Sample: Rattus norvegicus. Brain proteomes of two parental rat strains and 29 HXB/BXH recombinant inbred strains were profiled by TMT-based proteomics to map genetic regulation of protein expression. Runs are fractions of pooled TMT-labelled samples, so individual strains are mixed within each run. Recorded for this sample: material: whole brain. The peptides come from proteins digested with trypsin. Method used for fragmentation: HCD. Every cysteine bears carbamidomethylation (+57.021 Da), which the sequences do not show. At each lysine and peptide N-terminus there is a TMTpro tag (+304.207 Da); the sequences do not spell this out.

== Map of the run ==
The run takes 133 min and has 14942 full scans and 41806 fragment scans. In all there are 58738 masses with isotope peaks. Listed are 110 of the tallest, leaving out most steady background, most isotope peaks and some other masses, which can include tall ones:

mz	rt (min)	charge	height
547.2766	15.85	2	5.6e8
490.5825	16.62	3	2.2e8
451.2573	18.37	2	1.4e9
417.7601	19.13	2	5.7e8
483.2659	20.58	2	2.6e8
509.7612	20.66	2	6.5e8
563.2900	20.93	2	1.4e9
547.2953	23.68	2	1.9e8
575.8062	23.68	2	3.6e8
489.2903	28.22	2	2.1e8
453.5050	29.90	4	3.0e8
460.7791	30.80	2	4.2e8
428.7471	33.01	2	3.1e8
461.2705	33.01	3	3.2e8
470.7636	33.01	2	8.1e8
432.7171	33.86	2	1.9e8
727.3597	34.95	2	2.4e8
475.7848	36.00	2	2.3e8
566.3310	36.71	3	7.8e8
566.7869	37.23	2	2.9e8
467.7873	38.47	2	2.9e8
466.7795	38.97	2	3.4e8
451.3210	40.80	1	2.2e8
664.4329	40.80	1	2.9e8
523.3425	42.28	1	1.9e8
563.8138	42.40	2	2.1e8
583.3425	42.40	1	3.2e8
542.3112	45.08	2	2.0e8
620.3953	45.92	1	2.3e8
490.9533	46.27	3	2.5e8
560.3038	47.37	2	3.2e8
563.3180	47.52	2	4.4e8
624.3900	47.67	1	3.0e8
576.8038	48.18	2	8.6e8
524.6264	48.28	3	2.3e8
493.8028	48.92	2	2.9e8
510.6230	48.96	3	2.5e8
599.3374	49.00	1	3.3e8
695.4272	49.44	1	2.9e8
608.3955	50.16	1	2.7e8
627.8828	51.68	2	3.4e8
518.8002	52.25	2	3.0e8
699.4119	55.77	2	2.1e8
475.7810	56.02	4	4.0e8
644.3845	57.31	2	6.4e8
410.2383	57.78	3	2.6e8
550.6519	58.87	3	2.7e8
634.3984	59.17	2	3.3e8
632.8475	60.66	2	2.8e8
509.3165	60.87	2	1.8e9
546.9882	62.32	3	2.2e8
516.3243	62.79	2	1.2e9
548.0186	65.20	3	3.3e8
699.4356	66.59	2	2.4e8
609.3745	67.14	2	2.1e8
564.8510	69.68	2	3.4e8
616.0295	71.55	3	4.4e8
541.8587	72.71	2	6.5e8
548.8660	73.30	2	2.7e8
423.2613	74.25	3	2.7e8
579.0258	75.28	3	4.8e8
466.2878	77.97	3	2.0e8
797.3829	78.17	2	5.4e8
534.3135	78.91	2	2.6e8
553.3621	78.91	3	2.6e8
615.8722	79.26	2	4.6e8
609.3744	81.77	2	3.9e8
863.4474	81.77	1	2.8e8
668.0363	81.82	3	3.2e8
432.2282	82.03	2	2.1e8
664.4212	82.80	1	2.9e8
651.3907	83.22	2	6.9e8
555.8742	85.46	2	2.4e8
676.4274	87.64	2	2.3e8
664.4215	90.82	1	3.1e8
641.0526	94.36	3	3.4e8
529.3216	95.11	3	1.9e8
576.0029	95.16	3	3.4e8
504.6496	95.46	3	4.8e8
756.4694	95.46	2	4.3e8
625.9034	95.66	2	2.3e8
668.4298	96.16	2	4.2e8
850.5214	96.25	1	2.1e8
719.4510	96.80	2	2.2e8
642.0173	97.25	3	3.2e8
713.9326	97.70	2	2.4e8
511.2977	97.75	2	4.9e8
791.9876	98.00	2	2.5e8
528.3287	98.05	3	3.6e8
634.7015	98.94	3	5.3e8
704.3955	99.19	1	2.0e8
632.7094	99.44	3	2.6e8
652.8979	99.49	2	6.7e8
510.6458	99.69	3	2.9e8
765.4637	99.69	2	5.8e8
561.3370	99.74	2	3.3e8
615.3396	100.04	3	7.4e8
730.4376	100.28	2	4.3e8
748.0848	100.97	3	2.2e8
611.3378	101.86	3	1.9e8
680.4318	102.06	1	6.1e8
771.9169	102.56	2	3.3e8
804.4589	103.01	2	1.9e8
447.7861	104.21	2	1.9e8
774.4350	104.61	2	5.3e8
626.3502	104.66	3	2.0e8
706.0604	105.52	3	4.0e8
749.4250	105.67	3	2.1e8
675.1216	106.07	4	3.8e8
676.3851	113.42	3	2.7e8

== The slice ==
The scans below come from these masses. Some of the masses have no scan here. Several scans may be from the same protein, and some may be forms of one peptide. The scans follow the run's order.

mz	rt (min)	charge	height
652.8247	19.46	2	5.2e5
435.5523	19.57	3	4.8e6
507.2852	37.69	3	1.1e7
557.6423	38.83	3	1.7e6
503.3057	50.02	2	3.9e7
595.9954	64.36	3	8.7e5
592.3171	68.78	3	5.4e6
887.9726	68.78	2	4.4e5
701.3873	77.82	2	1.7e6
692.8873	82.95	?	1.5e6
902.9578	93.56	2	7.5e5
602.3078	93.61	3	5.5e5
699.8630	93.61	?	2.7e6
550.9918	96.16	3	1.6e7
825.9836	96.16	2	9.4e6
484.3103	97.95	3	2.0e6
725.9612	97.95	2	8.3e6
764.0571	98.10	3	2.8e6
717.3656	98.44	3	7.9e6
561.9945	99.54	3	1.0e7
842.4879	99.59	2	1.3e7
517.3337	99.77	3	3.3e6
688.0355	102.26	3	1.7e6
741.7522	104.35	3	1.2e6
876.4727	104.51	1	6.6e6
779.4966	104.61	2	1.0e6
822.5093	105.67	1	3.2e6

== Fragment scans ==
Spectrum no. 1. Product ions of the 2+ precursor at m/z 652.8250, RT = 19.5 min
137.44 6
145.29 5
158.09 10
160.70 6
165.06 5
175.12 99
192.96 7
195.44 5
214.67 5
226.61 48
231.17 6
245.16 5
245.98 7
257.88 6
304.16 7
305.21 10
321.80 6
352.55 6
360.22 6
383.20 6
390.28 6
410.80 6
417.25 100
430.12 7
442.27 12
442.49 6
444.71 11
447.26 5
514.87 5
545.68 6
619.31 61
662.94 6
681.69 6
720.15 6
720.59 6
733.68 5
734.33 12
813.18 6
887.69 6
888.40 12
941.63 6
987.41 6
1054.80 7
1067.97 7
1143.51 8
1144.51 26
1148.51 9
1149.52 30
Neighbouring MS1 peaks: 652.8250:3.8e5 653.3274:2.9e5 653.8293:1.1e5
Matched peaks: 158.09 [y1-NH3], 175.12 [y1], 304.16 [y2], 305.21 [tag ion], 417.25 [y3], 442.27 [b1], 444.71 [b5++], 619.31 [y5], 734.33 [y6], 888.40 [b5]
Ranking:
- HEDSDLER [0.98]

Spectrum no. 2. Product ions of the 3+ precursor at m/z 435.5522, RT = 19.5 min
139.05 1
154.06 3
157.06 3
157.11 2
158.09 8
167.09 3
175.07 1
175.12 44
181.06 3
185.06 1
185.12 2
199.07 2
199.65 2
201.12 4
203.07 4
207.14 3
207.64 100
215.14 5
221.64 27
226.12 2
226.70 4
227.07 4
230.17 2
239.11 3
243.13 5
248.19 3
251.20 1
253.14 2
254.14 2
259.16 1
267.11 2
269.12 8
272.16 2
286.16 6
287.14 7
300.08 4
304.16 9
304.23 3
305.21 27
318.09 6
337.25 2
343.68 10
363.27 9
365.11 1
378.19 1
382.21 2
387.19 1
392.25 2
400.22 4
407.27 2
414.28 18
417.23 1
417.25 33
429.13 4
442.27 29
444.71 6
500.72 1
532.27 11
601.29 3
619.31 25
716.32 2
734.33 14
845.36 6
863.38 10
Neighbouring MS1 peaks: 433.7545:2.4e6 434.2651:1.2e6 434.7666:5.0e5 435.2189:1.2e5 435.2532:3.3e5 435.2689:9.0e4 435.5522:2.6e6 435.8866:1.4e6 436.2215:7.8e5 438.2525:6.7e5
The same neutral mass as scan 1, at another charge and at about the same time. Recurring here: that scan's b1, b5++, y1, y2, y3, y5 and y6.
Matched peaks: 157.11 [y1-H2O], 158.09 [y1-NH3], 175.07 [DS-CO internal], 175.12 [y1], 185.06 [DS-H2O internal], 203.07 [DS internal], 215.14 [LE-CO internal], 221.64 [b1++], 243.13 [LE internal], 286.16 [b2++], 287.14 [y2-NH3], 300.08 [DSD-H2O internal], 304.16 [y2], 305.21 [tag ion], 318.09 [DSD internal], 343.68 [b3++], 378.19 [b4-H2O++], 387.19 [b4++], 400.22 [y3-NH3], 414.28 [a1], 417.25 [y3], 442.27 [b1], 444.71 [b5++], 532.27 [y4], 601.29 [y5-H2O], 619.31 [y5], 716.32 [y6-H2O], 734.33 [y6], 845.36 [y7-H2O], 863.38 [y7]
Ranking:
- HEDSDLER [0.99]

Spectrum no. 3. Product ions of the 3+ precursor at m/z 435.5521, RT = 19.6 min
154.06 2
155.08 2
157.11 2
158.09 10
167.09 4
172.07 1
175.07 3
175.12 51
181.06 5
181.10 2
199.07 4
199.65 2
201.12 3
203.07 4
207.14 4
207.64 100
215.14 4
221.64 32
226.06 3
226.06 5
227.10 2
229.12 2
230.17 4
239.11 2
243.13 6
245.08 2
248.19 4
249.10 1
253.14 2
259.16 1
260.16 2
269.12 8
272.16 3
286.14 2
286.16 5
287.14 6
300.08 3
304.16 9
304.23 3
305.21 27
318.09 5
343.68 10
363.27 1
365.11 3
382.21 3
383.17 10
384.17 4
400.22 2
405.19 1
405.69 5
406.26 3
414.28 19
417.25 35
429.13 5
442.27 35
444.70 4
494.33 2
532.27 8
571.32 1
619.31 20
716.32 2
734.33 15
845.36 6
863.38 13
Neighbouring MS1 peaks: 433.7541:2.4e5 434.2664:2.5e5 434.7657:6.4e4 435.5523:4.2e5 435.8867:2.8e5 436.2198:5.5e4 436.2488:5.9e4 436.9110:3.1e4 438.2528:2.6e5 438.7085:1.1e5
The same precursor as scan 2 and at about the same time. The peaks in common include that scan's b5++, y1, y2, y3, y4, y5, y6 and y7.
Matched peaks: 157.11 [y1-H2O], 158.09 [y1-NH3], 175.07 [DS-CO internal], 175.12 [y1], 201.12 [DL-CO internal], 203.07 [DS internal], 215.14 [LE-CO internal], 221.64 [b1++], 229.12 [DL internal], 243.13 [LE internal], 245.08 [ED internal], 286.16 [b2++], 287.14 [y2-NH3], 300.08 [DSD-H2O internal], 304.16 [y2], 305.21 [tag ion], 318.09 [DSD internal], 343.68 [b3++], 400.22 [y3-NH3], 414.28 [a1], 417.25 [y3], 442.27 [b1], 444.70 [b5++], 532.27 [y4], 571.32 [b2], 619.31 [y5], 716.32 [y6-H2O], 734.33 [y6], 845.36 [y7-H2O], 863.38 [y7]
Ranking:
- HEDSDLER [0.99]

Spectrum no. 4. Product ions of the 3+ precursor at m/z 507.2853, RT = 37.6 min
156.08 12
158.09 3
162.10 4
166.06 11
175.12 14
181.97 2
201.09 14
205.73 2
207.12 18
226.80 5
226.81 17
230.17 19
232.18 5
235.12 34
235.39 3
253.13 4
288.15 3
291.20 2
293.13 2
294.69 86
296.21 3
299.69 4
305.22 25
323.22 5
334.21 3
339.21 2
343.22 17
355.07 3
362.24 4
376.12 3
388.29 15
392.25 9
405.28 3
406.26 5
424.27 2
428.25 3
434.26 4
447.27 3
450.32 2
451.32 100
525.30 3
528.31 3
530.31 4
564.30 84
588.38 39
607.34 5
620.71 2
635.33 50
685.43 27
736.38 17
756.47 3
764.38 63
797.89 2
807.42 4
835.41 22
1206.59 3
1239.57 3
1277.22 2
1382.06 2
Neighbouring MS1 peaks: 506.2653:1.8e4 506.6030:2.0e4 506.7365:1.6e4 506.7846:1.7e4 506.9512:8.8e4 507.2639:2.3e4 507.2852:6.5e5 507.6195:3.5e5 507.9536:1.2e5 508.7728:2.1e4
Matched peaks: 201.09 [AE internal], 207.12 [PH-CO internal], 235.12 [PH internal], 294.69 [y2++], 305.22 [tag ion], 343.22 [y3++], 392.25 [b1], 451.32 [y1], 564.30 [b3], 588.38 [y2], 607.34 [a4], 635.33 [b4], 685.43 [y3], 736.38 [a5], 756.47 [y4], 764.38 [b5], 807.42 [a6], 835.41 [b6]
Ranking:
- SGDAEAPHK [0.99]

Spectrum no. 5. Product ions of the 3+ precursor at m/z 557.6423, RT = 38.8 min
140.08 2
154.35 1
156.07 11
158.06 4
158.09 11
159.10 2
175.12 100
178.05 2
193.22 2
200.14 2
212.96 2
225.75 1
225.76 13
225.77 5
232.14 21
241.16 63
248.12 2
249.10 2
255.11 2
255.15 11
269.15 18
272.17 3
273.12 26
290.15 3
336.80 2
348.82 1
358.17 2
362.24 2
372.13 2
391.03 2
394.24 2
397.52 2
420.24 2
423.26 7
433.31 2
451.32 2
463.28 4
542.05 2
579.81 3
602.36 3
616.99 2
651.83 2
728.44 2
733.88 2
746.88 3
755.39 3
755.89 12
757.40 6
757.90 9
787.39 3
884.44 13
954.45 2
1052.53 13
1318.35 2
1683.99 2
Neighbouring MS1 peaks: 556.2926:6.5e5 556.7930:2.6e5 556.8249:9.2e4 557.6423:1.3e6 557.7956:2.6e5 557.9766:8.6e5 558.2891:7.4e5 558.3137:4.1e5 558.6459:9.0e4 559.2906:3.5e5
Matched peaks: 158.09 [y1-NH3], 175.12 [y1], 255.15 [y2-NH3], 272.17 [y2], 362.24 [b1], 372.13 [PGGC internal], 394.24 [b5++], 463.28 [b2], 579.81 [b9++], 602.36 [b3-NH3], 787.39 [y7], 884.44 [y8], 1052.53 [y10]
Ranking:
- GTRPAPGGCIQPR [0.99]

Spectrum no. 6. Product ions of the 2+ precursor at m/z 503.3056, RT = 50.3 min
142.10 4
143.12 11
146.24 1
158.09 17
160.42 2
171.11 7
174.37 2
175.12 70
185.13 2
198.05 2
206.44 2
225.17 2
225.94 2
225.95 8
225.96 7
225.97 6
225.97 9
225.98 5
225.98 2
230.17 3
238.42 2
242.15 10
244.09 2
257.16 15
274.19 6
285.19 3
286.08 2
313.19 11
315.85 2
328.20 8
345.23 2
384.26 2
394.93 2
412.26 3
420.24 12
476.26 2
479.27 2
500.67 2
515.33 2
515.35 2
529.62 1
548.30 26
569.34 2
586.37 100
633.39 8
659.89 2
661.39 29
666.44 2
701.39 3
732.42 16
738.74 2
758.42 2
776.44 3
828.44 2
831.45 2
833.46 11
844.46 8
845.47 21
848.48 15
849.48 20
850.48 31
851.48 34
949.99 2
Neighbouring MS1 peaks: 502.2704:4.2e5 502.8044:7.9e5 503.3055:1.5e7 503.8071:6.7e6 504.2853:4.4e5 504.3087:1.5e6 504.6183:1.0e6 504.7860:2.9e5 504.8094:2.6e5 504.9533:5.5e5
Matched peaks: 143.12 [GL-CO internal], 158.09 [y1-NH3], 171.11 [GL internal], 175.12 [y1], 185.13 [LA internal], 242.15 [AGL internal], 257.16 [y2-NH3], 274.19 [y2], 313.19 [AGLA internal], 328.20 [y3-NH3], 345.23 [y3], 420.24 [b1], 515.33 [y5], 548.30 [b3], 569.34 [y6-NH3], 586.37 [y6], 633.39 [a4], 661.39 [b4], 732.42 [b5]
Ranking:
- DAGLAVR [0.85]

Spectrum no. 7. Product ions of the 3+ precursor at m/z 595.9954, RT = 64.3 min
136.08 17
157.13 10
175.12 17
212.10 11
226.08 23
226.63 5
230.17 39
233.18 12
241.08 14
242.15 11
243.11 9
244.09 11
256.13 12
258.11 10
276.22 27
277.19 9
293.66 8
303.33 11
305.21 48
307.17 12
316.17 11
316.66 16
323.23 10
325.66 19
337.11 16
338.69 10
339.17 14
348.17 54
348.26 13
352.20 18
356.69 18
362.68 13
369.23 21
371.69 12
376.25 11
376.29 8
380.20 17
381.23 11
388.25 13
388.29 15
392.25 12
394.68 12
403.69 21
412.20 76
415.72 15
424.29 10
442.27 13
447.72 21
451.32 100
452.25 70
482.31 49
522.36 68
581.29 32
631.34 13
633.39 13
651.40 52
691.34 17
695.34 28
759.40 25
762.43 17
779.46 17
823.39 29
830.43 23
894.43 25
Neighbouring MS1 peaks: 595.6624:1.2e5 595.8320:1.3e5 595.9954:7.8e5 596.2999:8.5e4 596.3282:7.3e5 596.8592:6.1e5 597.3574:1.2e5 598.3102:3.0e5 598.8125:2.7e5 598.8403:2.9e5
Matched peaks: 305.21 [tag ion], 381.23 [y4-H2O++], 451.32 [y1], 452.25 [b1], 522.36 [y2], 581.29 [b2], 631.34 [b3-CH4SO], 633.39 [y3-H2O], 651.40 [y3], 695.34 [b3], 759.40 [b4-CH4SO], 762.43 [y4-NH3], 779.46 [y4], 823.39 [b4], 830.43 [b5-CH4SO], 894.43 [b5]
Ranking:
- M(+15.99)ENQALQEAK [0.99]

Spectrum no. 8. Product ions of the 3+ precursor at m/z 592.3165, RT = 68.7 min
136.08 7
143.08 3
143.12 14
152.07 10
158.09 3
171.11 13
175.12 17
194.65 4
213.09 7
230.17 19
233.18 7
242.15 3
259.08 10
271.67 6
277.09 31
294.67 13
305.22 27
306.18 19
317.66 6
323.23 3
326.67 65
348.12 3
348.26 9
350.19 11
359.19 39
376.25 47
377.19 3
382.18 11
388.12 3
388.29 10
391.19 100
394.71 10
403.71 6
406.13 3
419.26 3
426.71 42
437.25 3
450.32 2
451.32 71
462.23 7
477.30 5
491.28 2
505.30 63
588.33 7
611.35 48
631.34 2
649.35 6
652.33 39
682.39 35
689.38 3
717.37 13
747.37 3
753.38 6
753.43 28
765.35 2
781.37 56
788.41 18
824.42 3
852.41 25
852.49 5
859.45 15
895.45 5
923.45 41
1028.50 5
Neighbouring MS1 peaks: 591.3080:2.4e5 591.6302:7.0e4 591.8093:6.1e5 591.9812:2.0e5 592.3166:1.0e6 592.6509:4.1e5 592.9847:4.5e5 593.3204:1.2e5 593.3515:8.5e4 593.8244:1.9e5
Matched peaks: 143.08 [AA internal], 143.12 [AV-CO internal], 171.11 [AV internal], 242.15 [AAV internal], 259.08 [EM(+15.99)-H2O internal], 277.09 [EM(+15.99) internal], 305.22 [tag ion], 306.18 [y2++], 348.12 [M(+15.99)EA internal], 348.26 [a1], 376.25 [b1], 388.12 [EM(+15.99)E-H2O internal], 406.13 [EM(+15.99)E internal], 451.32 [y1], 477.30 [a2], 505.30 [b2], 588.33 [b3-CH4SO], 611.35 [y2], 652.33 [b3], 682.39 [y3], 717.37 [b4-CH4SO], 753.38 [a4], 753.43 [y4], 781.37 [b4], 788.41 [b5-CH4SO], 824.42 [a5], 852.41 [b5], 852.49 [y5], 859.45 [b6-CH4SO], 895.45 [a6], 923.45 [b6]
Ranking:
- AEM(+15.99)EAAVAACK [0.99]

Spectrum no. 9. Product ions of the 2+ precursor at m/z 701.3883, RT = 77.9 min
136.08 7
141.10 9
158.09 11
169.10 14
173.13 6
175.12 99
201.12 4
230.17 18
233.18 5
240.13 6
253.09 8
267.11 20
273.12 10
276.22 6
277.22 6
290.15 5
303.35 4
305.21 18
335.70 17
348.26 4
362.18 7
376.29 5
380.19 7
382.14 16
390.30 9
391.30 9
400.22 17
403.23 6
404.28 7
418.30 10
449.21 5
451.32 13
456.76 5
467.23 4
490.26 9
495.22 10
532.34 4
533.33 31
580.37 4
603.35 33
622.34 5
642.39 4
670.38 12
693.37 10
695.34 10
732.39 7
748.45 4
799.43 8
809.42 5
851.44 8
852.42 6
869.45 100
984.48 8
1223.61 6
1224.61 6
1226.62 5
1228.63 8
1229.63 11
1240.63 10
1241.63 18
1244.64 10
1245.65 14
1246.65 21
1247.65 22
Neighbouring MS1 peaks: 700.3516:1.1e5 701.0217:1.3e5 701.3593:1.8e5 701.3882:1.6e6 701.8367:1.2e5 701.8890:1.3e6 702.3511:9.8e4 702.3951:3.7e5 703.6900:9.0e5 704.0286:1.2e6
Matched peaks: 158.09 [y1-NH3], 173.13 [LS-CO internal], 175.12 [y1], 201.12 [LS internal], 253.09 [DH internal], 267.11 [HE internal], 273.12 [y2-NH3], 290.15 [y2], 305.21 [tag ion], 362.18 [HEL-H2O internal], 380.19 [HEL internal], 382.14 [DHE internal], 390.30 [a1], 400.22 [b4++], 403.23 [y3], 418.30 [b1], 456.76 [b5++], 467.23 [HELS internal], 490.26 [y4], 495.22 [DHEL internal], 533.33 [b2], 603.35 [y5], 642.39 [a3], 670.38 [b3], 732.39 [y6], 799.43 [b4], 851.44 [y7-H2O], 852.42 [y7-NH3], 869.45 [y7], 984.48 [y8]
Ranking:
- LDHELSLDR [0.99]

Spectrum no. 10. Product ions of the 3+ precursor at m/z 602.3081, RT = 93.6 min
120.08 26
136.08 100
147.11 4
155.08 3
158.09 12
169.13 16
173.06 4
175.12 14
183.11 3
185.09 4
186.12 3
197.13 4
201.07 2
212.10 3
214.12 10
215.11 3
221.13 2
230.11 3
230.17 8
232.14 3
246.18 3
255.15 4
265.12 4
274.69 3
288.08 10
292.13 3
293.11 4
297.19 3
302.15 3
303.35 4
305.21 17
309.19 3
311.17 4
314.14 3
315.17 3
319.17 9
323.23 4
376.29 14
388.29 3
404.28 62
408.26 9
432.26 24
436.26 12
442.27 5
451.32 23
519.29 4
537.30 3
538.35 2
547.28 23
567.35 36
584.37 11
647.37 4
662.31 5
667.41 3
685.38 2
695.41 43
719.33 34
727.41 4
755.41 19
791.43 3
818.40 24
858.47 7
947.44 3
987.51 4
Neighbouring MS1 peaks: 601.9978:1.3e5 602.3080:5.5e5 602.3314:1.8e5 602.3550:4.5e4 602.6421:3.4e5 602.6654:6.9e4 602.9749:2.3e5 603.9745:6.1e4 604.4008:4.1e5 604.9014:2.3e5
Matched peaks: 136.08 [immonium Y], 158.09 [y1-NH3], 173.06 [GD internal], 175.12 [y1], 215.11 [y2-NH3], 232.14 [y2], 265.12 [YE-CO internal], 288.08 [GDD internal], 292.13 [YQ internal], 293.11 [YE internal], 302.15 [y3-NH3], 305.21 [tag ion], 319.17 [y3], 376.29 [a1], 404.28 [b1], 432.26 [y4], 547.28 [y5], 567.35 [b2], 662.31 [y6], 667.41 [a3], 695.41 [b3], 719.33 [y7], 818.40 [y8], 858.47 [b4], 947.44 [y9], 987.51 [b5]
Ranking:
- VYQYEVGDDLSGR [0.99]

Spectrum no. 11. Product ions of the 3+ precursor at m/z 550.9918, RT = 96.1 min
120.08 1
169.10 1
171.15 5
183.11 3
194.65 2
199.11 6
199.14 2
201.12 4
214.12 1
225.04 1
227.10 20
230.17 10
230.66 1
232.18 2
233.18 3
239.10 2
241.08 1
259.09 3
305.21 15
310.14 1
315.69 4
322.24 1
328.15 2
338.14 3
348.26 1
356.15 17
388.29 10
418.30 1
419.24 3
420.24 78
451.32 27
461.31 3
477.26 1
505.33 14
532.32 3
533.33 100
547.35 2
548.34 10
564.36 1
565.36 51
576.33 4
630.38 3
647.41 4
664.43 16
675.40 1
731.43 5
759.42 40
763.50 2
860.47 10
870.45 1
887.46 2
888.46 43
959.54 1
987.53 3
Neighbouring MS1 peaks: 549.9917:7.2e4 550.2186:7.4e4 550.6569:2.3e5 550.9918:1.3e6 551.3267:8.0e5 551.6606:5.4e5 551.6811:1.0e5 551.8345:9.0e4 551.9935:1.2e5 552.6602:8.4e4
Matched peaks: 171.15 [VV-CO internal], 199.11 [PE-CO internal], 199.14 [VV internal], 214.12 [VN internal], 227.10 [PE internal], 241.08 [EE-H2O internal], 259.09 [EE internal], 305.21 [tag ion], 338.14 [PEE-H2O internal], 356.15 [PEE internal], 420.24 [b1], 451.32 [y1], 505.33 [a2], 533.33 [b2], 547.35 [y2-H2O], 548.34 [y2-NH3], 565.36 [y2], 630.38 [b3], 647.41 [y3-NH3], 664.43 [y3], 731.43 [a4], 759.42 [b4], 763.50 [y4], 860.47 [a5], 870.45 [b5-H2O], 888.46 [b5], 959.54 [a6], 987.53 [b6]
Ranking:
- DIPEEVVNK [0.99]

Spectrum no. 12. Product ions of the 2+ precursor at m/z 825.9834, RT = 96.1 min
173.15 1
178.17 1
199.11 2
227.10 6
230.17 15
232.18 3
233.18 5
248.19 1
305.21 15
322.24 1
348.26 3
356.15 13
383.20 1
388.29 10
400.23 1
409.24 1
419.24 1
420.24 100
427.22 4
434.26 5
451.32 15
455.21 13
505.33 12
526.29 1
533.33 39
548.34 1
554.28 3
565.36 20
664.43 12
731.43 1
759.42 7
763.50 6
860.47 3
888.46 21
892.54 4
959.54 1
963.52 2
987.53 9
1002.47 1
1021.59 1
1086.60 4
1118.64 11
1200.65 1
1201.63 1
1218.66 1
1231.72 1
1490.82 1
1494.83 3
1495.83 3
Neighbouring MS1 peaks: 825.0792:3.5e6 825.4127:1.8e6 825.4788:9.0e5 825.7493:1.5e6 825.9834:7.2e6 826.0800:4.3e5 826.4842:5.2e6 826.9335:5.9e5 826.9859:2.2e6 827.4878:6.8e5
Same neutral mass as scan 11, in a different charge state and at about the same time. Shared peaks include that scan's b2, b4, b5, b6, y1, y2, y3 and y4.
Matched peaks: 199.11 [PE-CO internal], 227.10 [PE internal], 305.21 [tag ion], 356.15 [PEE internal], 420.24 [b1], 451.32 [y1], 455.21 [PEEV internal], 505.33 [a2], 533.33 [b2], 548.34 [y2-NH3], 554.28 [PEEVV internal], 565.36 [y2], 664.43 [y3], 731.43 [a4], 759.42 [b4], 763.50 [y4], 860.47 [a5], 888.46 [b5], 892.54 [y5], 959.54 [a6], 987.53 [b6], 1021.59 [y6], 1086.60 [b7], 1118.64 [y7], 1200.65 [b8], 1231.72 [y8]
Ranking:
- DIPEEVVNK [0.99]

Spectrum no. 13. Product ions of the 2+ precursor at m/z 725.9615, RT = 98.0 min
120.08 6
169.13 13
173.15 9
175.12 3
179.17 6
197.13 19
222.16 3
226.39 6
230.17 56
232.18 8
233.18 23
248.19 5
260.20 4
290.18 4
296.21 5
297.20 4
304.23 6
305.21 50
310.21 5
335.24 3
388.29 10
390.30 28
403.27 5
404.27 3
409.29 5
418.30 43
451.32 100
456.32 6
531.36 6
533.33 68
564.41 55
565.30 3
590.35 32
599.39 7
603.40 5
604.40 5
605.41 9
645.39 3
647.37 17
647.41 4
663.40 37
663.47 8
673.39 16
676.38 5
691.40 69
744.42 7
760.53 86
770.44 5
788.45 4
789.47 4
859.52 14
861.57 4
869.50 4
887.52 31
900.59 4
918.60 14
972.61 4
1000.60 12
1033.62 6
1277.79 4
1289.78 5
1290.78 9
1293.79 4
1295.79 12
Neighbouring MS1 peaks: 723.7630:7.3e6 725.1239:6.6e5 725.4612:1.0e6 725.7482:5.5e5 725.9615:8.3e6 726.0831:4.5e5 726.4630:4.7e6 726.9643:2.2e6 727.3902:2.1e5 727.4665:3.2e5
Matched peaks: 169.13 [PV-CO internal], 197.13 [PV internal], 305.21 [tag ion], 310.21 [PVI internal], 390.30 [a1], 418.30 [b1], 451.32 [y1], 533.33 [b2], 564.41 [y2], 590.35 [b3], 663.40 [a4], 663.47 [y3], 673.39 [b4-H2O], 691.40 [b4], 760.53 [y4], 770.44 [b5-H2O], 788.45 [b5], 859.52 [a6], 861.57 [y5], 869.50 [b6-H2O], 887.52 [b6], 900.59 [y6-H2O], 918.60 [y6], 972.61 [a7], 1000.60 [b7], 1033.62 [y7]
Ranking:
- LDGTPVIK [0.99]

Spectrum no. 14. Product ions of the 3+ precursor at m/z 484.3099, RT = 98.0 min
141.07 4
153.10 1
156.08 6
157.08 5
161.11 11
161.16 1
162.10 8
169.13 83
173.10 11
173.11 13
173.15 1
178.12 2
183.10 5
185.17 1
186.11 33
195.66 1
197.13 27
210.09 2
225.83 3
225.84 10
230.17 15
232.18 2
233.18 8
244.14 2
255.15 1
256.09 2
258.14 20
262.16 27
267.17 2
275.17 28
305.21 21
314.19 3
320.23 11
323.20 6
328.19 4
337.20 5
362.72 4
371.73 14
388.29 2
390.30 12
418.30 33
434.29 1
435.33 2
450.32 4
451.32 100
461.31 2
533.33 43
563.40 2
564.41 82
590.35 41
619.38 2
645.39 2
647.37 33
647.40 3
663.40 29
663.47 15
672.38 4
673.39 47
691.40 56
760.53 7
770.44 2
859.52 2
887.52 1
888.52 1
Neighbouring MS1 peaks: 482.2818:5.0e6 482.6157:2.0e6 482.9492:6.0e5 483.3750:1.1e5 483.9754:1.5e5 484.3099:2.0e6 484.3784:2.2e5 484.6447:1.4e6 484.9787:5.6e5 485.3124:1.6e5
Same neutral mass as scan 13, at another charge and at about the same time. The peaks in common include scan 13's b2, b3, b4, b6, y1, y2, y3 and y4.
Matched peaks: 169.13 [PV-CO internal], 197.13 [PV internal], 305.21 [tag ion], 390.30 [a1], 418.30 [b1], 434.29 [y1-NH3], 451.32 [y1], 533.33 [b2], 564.41 [y2], 590.35 [b3], 663.40 [a4], 663.47 [y3], 673.39 [b4-H2O], 691.40 [b4], 760.53 [y4], 770.44 [b5-H2O], 859.52 [a6], 887.52 [b6], 888.52 [b6 isotope]
Ranking:
- LDGTPVIK [0.99]

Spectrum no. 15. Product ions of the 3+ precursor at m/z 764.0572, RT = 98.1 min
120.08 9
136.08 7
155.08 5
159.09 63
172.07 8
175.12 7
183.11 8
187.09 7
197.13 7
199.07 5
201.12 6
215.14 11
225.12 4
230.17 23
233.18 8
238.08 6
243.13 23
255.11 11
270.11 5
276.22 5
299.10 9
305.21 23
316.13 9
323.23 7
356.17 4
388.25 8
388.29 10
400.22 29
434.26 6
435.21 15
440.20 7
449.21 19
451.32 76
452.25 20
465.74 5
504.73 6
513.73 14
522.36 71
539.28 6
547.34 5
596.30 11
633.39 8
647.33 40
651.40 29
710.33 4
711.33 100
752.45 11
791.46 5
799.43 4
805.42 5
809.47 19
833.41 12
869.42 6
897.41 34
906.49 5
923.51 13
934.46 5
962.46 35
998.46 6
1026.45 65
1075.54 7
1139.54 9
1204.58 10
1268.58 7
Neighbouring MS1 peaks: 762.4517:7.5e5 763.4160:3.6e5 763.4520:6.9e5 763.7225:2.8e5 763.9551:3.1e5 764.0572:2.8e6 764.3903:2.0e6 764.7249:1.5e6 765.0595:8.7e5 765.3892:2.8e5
Matched peaks: 159.09 [immonium W], 172.07 [NG internal], 215.14 [EL-CO internal], 225.12 [EL-H2O internal], 243.13 [EL internal], 305.21 [tag ion], 316.13 [WE internal], 451.32 [y1], 452.25 [b1], 522.36 [y2], 539.28 [b2], 596.30 [b3], 633.39 [y3-H2O], 647.33 [b4-CH4SO], 651.40 [y3], 711.33 [b4], 752.45 [y4], 791.46 [y5-H2O], 809.47 [y5], 833.41 [b5-CH4SO], 869.42 [a5], 897.41 [b5], 906.49 [y6-NH3], 923.51 [y6], 962.46 [b6-CH4SO], 998.46 [a6], 1026.45 [b6], 1075.54 [b7-CH4SO], 1139.54 [b7], 1204.58 [b8-CH4SO], 1268.58 [b8]
Ranking:
- M(+15.99)SGDWELEVNGTEAK [0.99]

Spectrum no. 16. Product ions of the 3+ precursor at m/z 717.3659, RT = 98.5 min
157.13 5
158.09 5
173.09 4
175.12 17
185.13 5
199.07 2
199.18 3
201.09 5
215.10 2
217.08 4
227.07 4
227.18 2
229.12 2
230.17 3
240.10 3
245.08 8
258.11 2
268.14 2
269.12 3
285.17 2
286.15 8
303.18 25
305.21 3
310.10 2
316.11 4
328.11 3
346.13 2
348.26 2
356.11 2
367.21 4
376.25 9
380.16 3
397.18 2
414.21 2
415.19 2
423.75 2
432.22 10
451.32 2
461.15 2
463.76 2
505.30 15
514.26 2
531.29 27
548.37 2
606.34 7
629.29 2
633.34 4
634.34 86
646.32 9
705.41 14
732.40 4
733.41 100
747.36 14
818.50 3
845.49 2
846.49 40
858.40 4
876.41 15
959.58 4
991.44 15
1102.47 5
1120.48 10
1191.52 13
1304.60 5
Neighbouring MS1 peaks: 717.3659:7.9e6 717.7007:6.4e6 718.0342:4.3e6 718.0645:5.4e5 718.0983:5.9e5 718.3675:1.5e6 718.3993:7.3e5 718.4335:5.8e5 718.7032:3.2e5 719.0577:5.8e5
Matched peaks: 157.13 [LA-CO internal], 158.09 [y1-NH3], 173.09 [AE-CO internal], 175.12 [y1], 185.13 [LA internal], 199.07 [TD-H2O internal], 199.18 [IL-CO internal], 201.09 [AE internal], 215.10 [DV internal], 217.08 [TD internal], 227.07 [ED-H2O internal], 227.18 [IL internal], 229.12 [EV internal], 240.10 [EQ-H2O internal], 245.08 [ED internal], 258.11 [EQ internal], 285.17 [y2-H2O], 286.15 [y2-NH3], 303.18 [y2], 305.21 [tag ion], 316.11 [AED internal], 328.11 [DET-H2O internal], 346.13 [DET internal], 348.26 [a1], 376.25 [b1], 414.21 [y3-H2O], 415.19 [y3-NH3], 432.22 [y3], 461.15 [DETD internal], 505.30 [b2], 514.26 [y4-NH3], 531.29 [y4], 606.34 [a3], 629.29 [y5-NH3], 634.34 [b3], 646.32 [y5], 705.41 [a4], 733.41 [b4], 747.36 [y6], 818.50 [a5], 846.49 [b5], 858.40 [y7-H2O], 876.41 [y7], 959.58 [b6], 991.44 [y8], 1102.47 [y9-H2O], 1120.48 [y9], 1191.52 [y10], 1304.60 [y11]
Ranking:
- AEEVILAEDETDVEQR [0.99]

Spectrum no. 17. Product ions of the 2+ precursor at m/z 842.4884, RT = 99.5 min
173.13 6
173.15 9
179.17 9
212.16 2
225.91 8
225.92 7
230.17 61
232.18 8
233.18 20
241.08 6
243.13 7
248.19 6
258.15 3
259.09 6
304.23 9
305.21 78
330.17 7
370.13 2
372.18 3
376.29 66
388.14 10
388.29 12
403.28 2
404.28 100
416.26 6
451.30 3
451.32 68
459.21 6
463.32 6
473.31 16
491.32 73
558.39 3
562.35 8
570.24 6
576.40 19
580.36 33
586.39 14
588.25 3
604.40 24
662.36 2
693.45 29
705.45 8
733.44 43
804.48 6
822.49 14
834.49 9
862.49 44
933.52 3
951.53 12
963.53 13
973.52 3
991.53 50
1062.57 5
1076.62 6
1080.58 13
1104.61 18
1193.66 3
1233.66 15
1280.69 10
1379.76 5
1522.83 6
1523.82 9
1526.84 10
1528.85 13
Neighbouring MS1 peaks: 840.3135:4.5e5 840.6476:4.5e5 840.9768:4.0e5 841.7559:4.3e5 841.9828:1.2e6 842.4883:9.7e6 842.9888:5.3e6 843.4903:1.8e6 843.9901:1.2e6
Matched peaks: 241.08 [EE-H2O internal], 243.13 [IE internal], 259.09 [EE internal], 305.21 [tag ion], 330.17 [SIE internal], 370.13 [EEE-H2O internal], 372.18 [IEE internal], 376.29 [a1], 388.14 [EEE internal], 404.28 [b1], 451.32 [y1], 459.21 [SIEE internal], 463.32 [a2], 473.31 [b2-H2O], 491.32 [b2], 562.35 [y2-H2O], 576.40 [a3], 580.36 [y2], 586.39 [b3-H2O], 604.40 [b3], 693.45 [y3], 705.45 [a4], 733.44 [b4], 804.48 [y4-H2O], 822.49 [y4], 834.49 [a5], 862.49 [b5], 933.52 [y5-H2O], 951.53 [y5], 963.53 [a6], 973.52 [b6-H2O], 991.53 [b6], 1062.57 [y6-H2O], 1076.62 [a7], 1080.58 [y6], 1104.61 [b7], 1193.66 [y7], 1233.66 [b8], 1280.69 [y8]
Ranking:
- VSIEEELEK [0.99]

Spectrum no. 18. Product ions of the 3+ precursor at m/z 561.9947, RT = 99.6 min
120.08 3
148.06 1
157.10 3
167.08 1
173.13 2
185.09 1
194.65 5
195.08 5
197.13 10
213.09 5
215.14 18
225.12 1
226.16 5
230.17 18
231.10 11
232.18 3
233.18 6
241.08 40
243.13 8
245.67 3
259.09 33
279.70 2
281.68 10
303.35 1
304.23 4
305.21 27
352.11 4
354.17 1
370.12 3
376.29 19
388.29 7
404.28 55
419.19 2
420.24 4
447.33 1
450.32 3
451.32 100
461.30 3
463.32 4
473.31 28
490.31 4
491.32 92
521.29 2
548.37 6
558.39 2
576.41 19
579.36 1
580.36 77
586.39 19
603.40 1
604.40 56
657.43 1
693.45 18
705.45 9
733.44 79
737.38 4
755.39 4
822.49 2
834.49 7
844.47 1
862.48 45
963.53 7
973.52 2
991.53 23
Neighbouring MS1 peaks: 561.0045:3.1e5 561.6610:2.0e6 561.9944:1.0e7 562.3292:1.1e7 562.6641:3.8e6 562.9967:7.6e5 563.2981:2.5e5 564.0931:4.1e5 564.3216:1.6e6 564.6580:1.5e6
The same neutral mass as scan 17, at another charge and at about the same time. The peaks in common include scan 17's b3, b4, b5, b6, y1, y2, y3 and y4.
Matched peaks: 215.14 [IE-CO internal], 225.12 [IE-H2O internal], 226.16 [y1++], 231.10 [EE-CO internal], 241.08 [EE-H2O internal], 243.13 [IE internal], 259.09 [EE internal], 281.68 [y2-H2O++], 305.21 [tag ion], 376.29 [a1], 404.28 [b1], 451.32 [y1], 463.32 [a2], 473.31 [b2-H2O], 491.32 [b2], 576.41 [a3], 580.36 [y2], 586.39 [b3-H2O], 604.40 [b3], 693.45 [y3], 705.45 [a4], 733.44 [b4], 822.49 [y4], 834.49 [a5], 844.47 [b5-H2O], 862.48 [b5], 963.53 [a6], 973.52 [b6-H2O], 991.53 [b6]
Ranking:
- VSIEEELEK [0.99]

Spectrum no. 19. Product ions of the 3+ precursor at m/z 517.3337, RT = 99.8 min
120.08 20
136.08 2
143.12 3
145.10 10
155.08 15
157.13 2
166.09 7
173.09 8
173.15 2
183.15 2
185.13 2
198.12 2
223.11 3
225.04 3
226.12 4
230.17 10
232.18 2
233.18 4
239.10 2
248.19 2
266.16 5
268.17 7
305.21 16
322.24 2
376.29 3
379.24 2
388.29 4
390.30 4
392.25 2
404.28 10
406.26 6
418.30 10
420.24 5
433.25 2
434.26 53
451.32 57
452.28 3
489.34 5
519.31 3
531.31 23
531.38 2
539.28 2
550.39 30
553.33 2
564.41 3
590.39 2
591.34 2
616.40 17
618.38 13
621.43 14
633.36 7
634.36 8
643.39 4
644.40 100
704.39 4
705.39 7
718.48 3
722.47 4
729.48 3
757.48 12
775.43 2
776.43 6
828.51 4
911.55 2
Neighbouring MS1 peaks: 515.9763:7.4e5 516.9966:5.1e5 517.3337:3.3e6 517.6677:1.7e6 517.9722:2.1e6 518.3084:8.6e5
Matched peaks: 145.10 [AT-CO internal], 155.08 [AT-H2O internal], 157.13 [IA-CO internal], 173.09 [AT internal], 185.13 [IA internal], 305.21 [tag ion], 406.26 [a1], 434.26 [b1], 451.32 [y1], 531.31 [b2], 550.39 [y2], 616.40 [a3], 621.43 [y3], 644.40 [b3], 722.47 [y4], 729.48 [a4], 757.48 [b4], 828.51 [b5], 911.55 [b6-H2O]
Ranking:
- EPLIATAVK [0.99]

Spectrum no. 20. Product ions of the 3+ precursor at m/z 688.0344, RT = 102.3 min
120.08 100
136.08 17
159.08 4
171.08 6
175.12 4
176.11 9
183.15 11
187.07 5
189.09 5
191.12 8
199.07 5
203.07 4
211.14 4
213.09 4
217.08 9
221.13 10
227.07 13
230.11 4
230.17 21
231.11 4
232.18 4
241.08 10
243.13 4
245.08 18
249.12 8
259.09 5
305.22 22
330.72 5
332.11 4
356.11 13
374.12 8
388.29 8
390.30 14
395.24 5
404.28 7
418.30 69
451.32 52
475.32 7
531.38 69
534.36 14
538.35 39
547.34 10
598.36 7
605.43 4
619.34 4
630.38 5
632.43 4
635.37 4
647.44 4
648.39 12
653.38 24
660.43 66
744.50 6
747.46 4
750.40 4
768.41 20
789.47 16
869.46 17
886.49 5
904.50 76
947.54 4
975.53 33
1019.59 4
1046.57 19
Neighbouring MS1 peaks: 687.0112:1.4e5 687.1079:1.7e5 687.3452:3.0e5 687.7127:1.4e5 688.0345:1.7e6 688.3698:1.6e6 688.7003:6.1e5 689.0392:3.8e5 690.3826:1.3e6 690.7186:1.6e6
Matched peaks: 120.08 [immonium F], 159.08 [DA-CO internal], 187.07 [DA internal], 189.09 [TD-CO internal], 199.07 [TD-H2O internal], 203.07 [DS internal], 217.08 [TD internal], 221.13 [FT-CO internal], 227.07 [ED-H2O internal], 231.11 [FT-H2O internal], 241.08 [EE-H2O internal], 243.13 [LE internal], 245.08 [ED internal], 249.12 [FT internal], 259.09 [EE internal], 305.22 [tag ion], 332.11 [TDD internal], 356.11 [EED-H2O internal], 374.12 [EED internal], 390.30 [a1], 418.30 [b1], 451.32 [y1], 531.38 [b2], 538.35 [y2], 632.43 [a3], 635.37 [y3-H2O], 653.38 [y3], 660.43 [b3], 750.40 [y4-H2O], 768.41 [y4], 789.47 [b4], 869.46 [y5], 886.49 [b5-H2O], 904.50 [b5], 947.54 [a6], 975.53 [b6], 1046.57 [b7]
Ranking:
- LLEEDAAFTDDSK [0.99]

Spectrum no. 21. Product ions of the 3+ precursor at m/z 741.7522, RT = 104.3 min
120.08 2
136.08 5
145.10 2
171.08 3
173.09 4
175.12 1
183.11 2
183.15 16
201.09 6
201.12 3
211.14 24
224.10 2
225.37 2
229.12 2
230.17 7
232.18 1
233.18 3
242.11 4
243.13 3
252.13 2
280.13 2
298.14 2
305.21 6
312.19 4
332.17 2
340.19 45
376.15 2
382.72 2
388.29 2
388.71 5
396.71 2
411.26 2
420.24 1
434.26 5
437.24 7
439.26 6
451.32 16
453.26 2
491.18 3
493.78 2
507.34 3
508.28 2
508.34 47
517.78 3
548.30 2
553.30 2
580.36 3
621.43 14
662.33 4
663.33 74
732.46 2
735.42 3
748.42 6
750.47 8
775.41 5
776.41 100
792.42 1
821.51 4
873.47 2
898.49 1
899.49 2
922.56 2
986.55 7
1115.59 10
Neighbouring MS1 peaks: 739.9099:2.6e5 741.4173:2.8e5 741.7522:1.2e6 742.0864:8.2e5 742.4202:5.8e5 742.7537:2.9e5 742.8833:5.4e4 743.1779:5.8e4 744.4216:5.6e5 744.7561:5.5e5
Matched peaks: 145.10 [TA-CO internal], 173.09 [TA internal], 183.15 [IP-CO internal], 201.09 [AE internal], 201.12 [DI-CO internal], 211.14 [IP internal], 229.12 [DI internal], 243.13 [LE internal], 305.21 [tag ion], 340.19 [PLE internal], 411.26 [y5++], 434.26 [b1], 439.26 [DIPL internal], 451.32 [y1], 508.34 [y2], 548.30 [b2], 621.43 [y3], 663.33 [b3], 732.46 [y4-H2O], 748.42 [a4], 750.47 [y4], 776.41 [b4], 821.51 [y5], 873.47 [b5], 922.56 [y6], 986.55 [b6], 1115.59 [b7]
Ranking:
- ENDIPLEVSTAELGK [0.99]

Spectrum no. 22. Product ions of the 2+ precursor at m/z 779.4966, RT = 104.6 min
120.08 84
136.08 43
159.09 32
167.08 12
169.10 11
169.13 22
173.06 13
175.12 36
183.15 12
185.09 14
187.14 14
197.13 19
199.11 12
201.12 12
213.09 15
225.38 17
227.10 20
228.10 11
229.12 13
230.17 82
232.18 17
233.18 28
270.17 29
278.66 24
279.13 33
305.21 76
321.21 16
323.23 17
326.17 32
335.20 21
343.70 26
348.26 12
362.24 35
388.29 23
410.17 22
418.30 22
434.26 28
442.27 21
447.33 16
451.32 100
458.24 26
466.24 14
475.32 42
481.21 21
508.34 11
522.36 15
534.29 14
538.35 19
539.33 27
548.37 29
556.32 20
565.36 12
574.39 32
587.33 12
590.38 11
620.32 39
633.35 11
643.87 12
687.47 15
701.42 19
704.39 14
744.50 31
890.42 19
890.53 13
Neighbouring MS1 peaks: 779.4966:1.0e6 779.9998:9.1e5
Matched peaks: 136.08 [immonium Y], 305.21 [tag ion], 362.24 [b1], 447.33 [a2], 451.32 [y1], 475.32 [b2], 538.35 [y2], 574.39 [b3], 687.47 [b4], 701.42 [y3], 744.50 [b5]
Ranking:
- GLVLGIYSK [0.95]

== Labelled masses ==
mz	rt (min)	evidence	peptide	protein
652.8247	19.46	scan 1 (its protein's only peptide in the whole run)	HEDSDLER	Snx24 (rests on one peptide)
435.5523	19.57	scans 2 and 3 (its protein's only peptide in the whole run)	HEDSDLER	Snx24 (rests on one peptide)
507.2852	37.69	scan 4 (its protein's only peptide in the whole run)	SGDAEAPHK	Bag3 (rests on one peptide)
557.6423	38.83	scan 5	GTRPAPGGCIQPR	Camkk2
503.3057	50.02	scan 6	DAGLAVR	Atic
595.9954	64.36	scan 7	M(+15.99)ENQALQEAK	Arfgef1
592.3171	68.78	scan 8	AEM(+15.99)EAAVAACK	Aldh6a1
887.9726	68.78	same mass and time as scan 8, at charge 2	AEM(+15.99)EAAVAACK	Aldh6a1
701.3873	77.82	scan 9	LDHELSLDR	Dmxl2
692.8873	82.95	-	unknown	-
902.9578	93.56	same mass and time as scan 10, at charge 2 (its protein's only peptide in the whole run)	VYQYEVGDDLSGR	Spectrin alpha chain, non-erythrocytic 1 (C9EH87) (rests on one peptide)
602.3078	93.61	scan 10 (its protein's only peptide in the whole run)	VYQYEVGDDLSGR	Spectrin alpha chain, non-erythrocytic 1 (C9EH87) (rests on one peptide)
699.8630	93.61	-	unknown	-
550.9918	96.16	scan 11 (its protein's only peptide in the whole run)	DIPEEVVNK	Sult1d1 (rests on one peptide)
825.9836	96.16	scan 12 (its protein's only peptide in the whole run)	DIPEEVVNK	Sult1d1 (rests on one peptide)
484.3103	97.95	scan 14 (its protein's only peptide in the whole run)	LDGTPVIK	Dnal1 (rests on one peptide)
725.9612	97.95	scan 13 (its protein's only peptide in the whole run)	LDGTPVIK	Dnal1 (rests on one peptide)
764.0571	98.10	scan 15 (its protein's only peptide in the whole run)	M(+15.99)SGDWELEVNGTEAK	C1qbp (rests on one peptide)
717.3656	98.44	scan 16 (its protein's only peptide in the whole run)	AEEVILAEDETDVEQR	Cacna1a (rests on one peptide)
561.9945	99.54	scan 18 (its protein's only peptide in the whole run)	VSIEEELEK	Kctd16 (rests on one peptide)
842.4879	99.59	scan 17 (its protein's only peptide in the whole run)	VSIEEELEK	Kctd16 (rests on one peptide)
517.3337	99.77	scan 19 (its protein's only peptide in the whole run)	EPLIATAVK	Pex14 (rests on one peptide)
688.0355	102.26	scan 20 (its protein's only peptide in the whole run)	LLEEDAAFTDDSK	Rtp2 (rests on one peptide)
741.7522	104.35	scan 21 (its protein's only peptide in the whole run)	ENDIPLEVSTAELGK	Fgd4 (rests on one peptide)
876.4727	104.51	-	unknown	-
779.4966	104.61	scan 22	GLVLGIYSK	Lap3
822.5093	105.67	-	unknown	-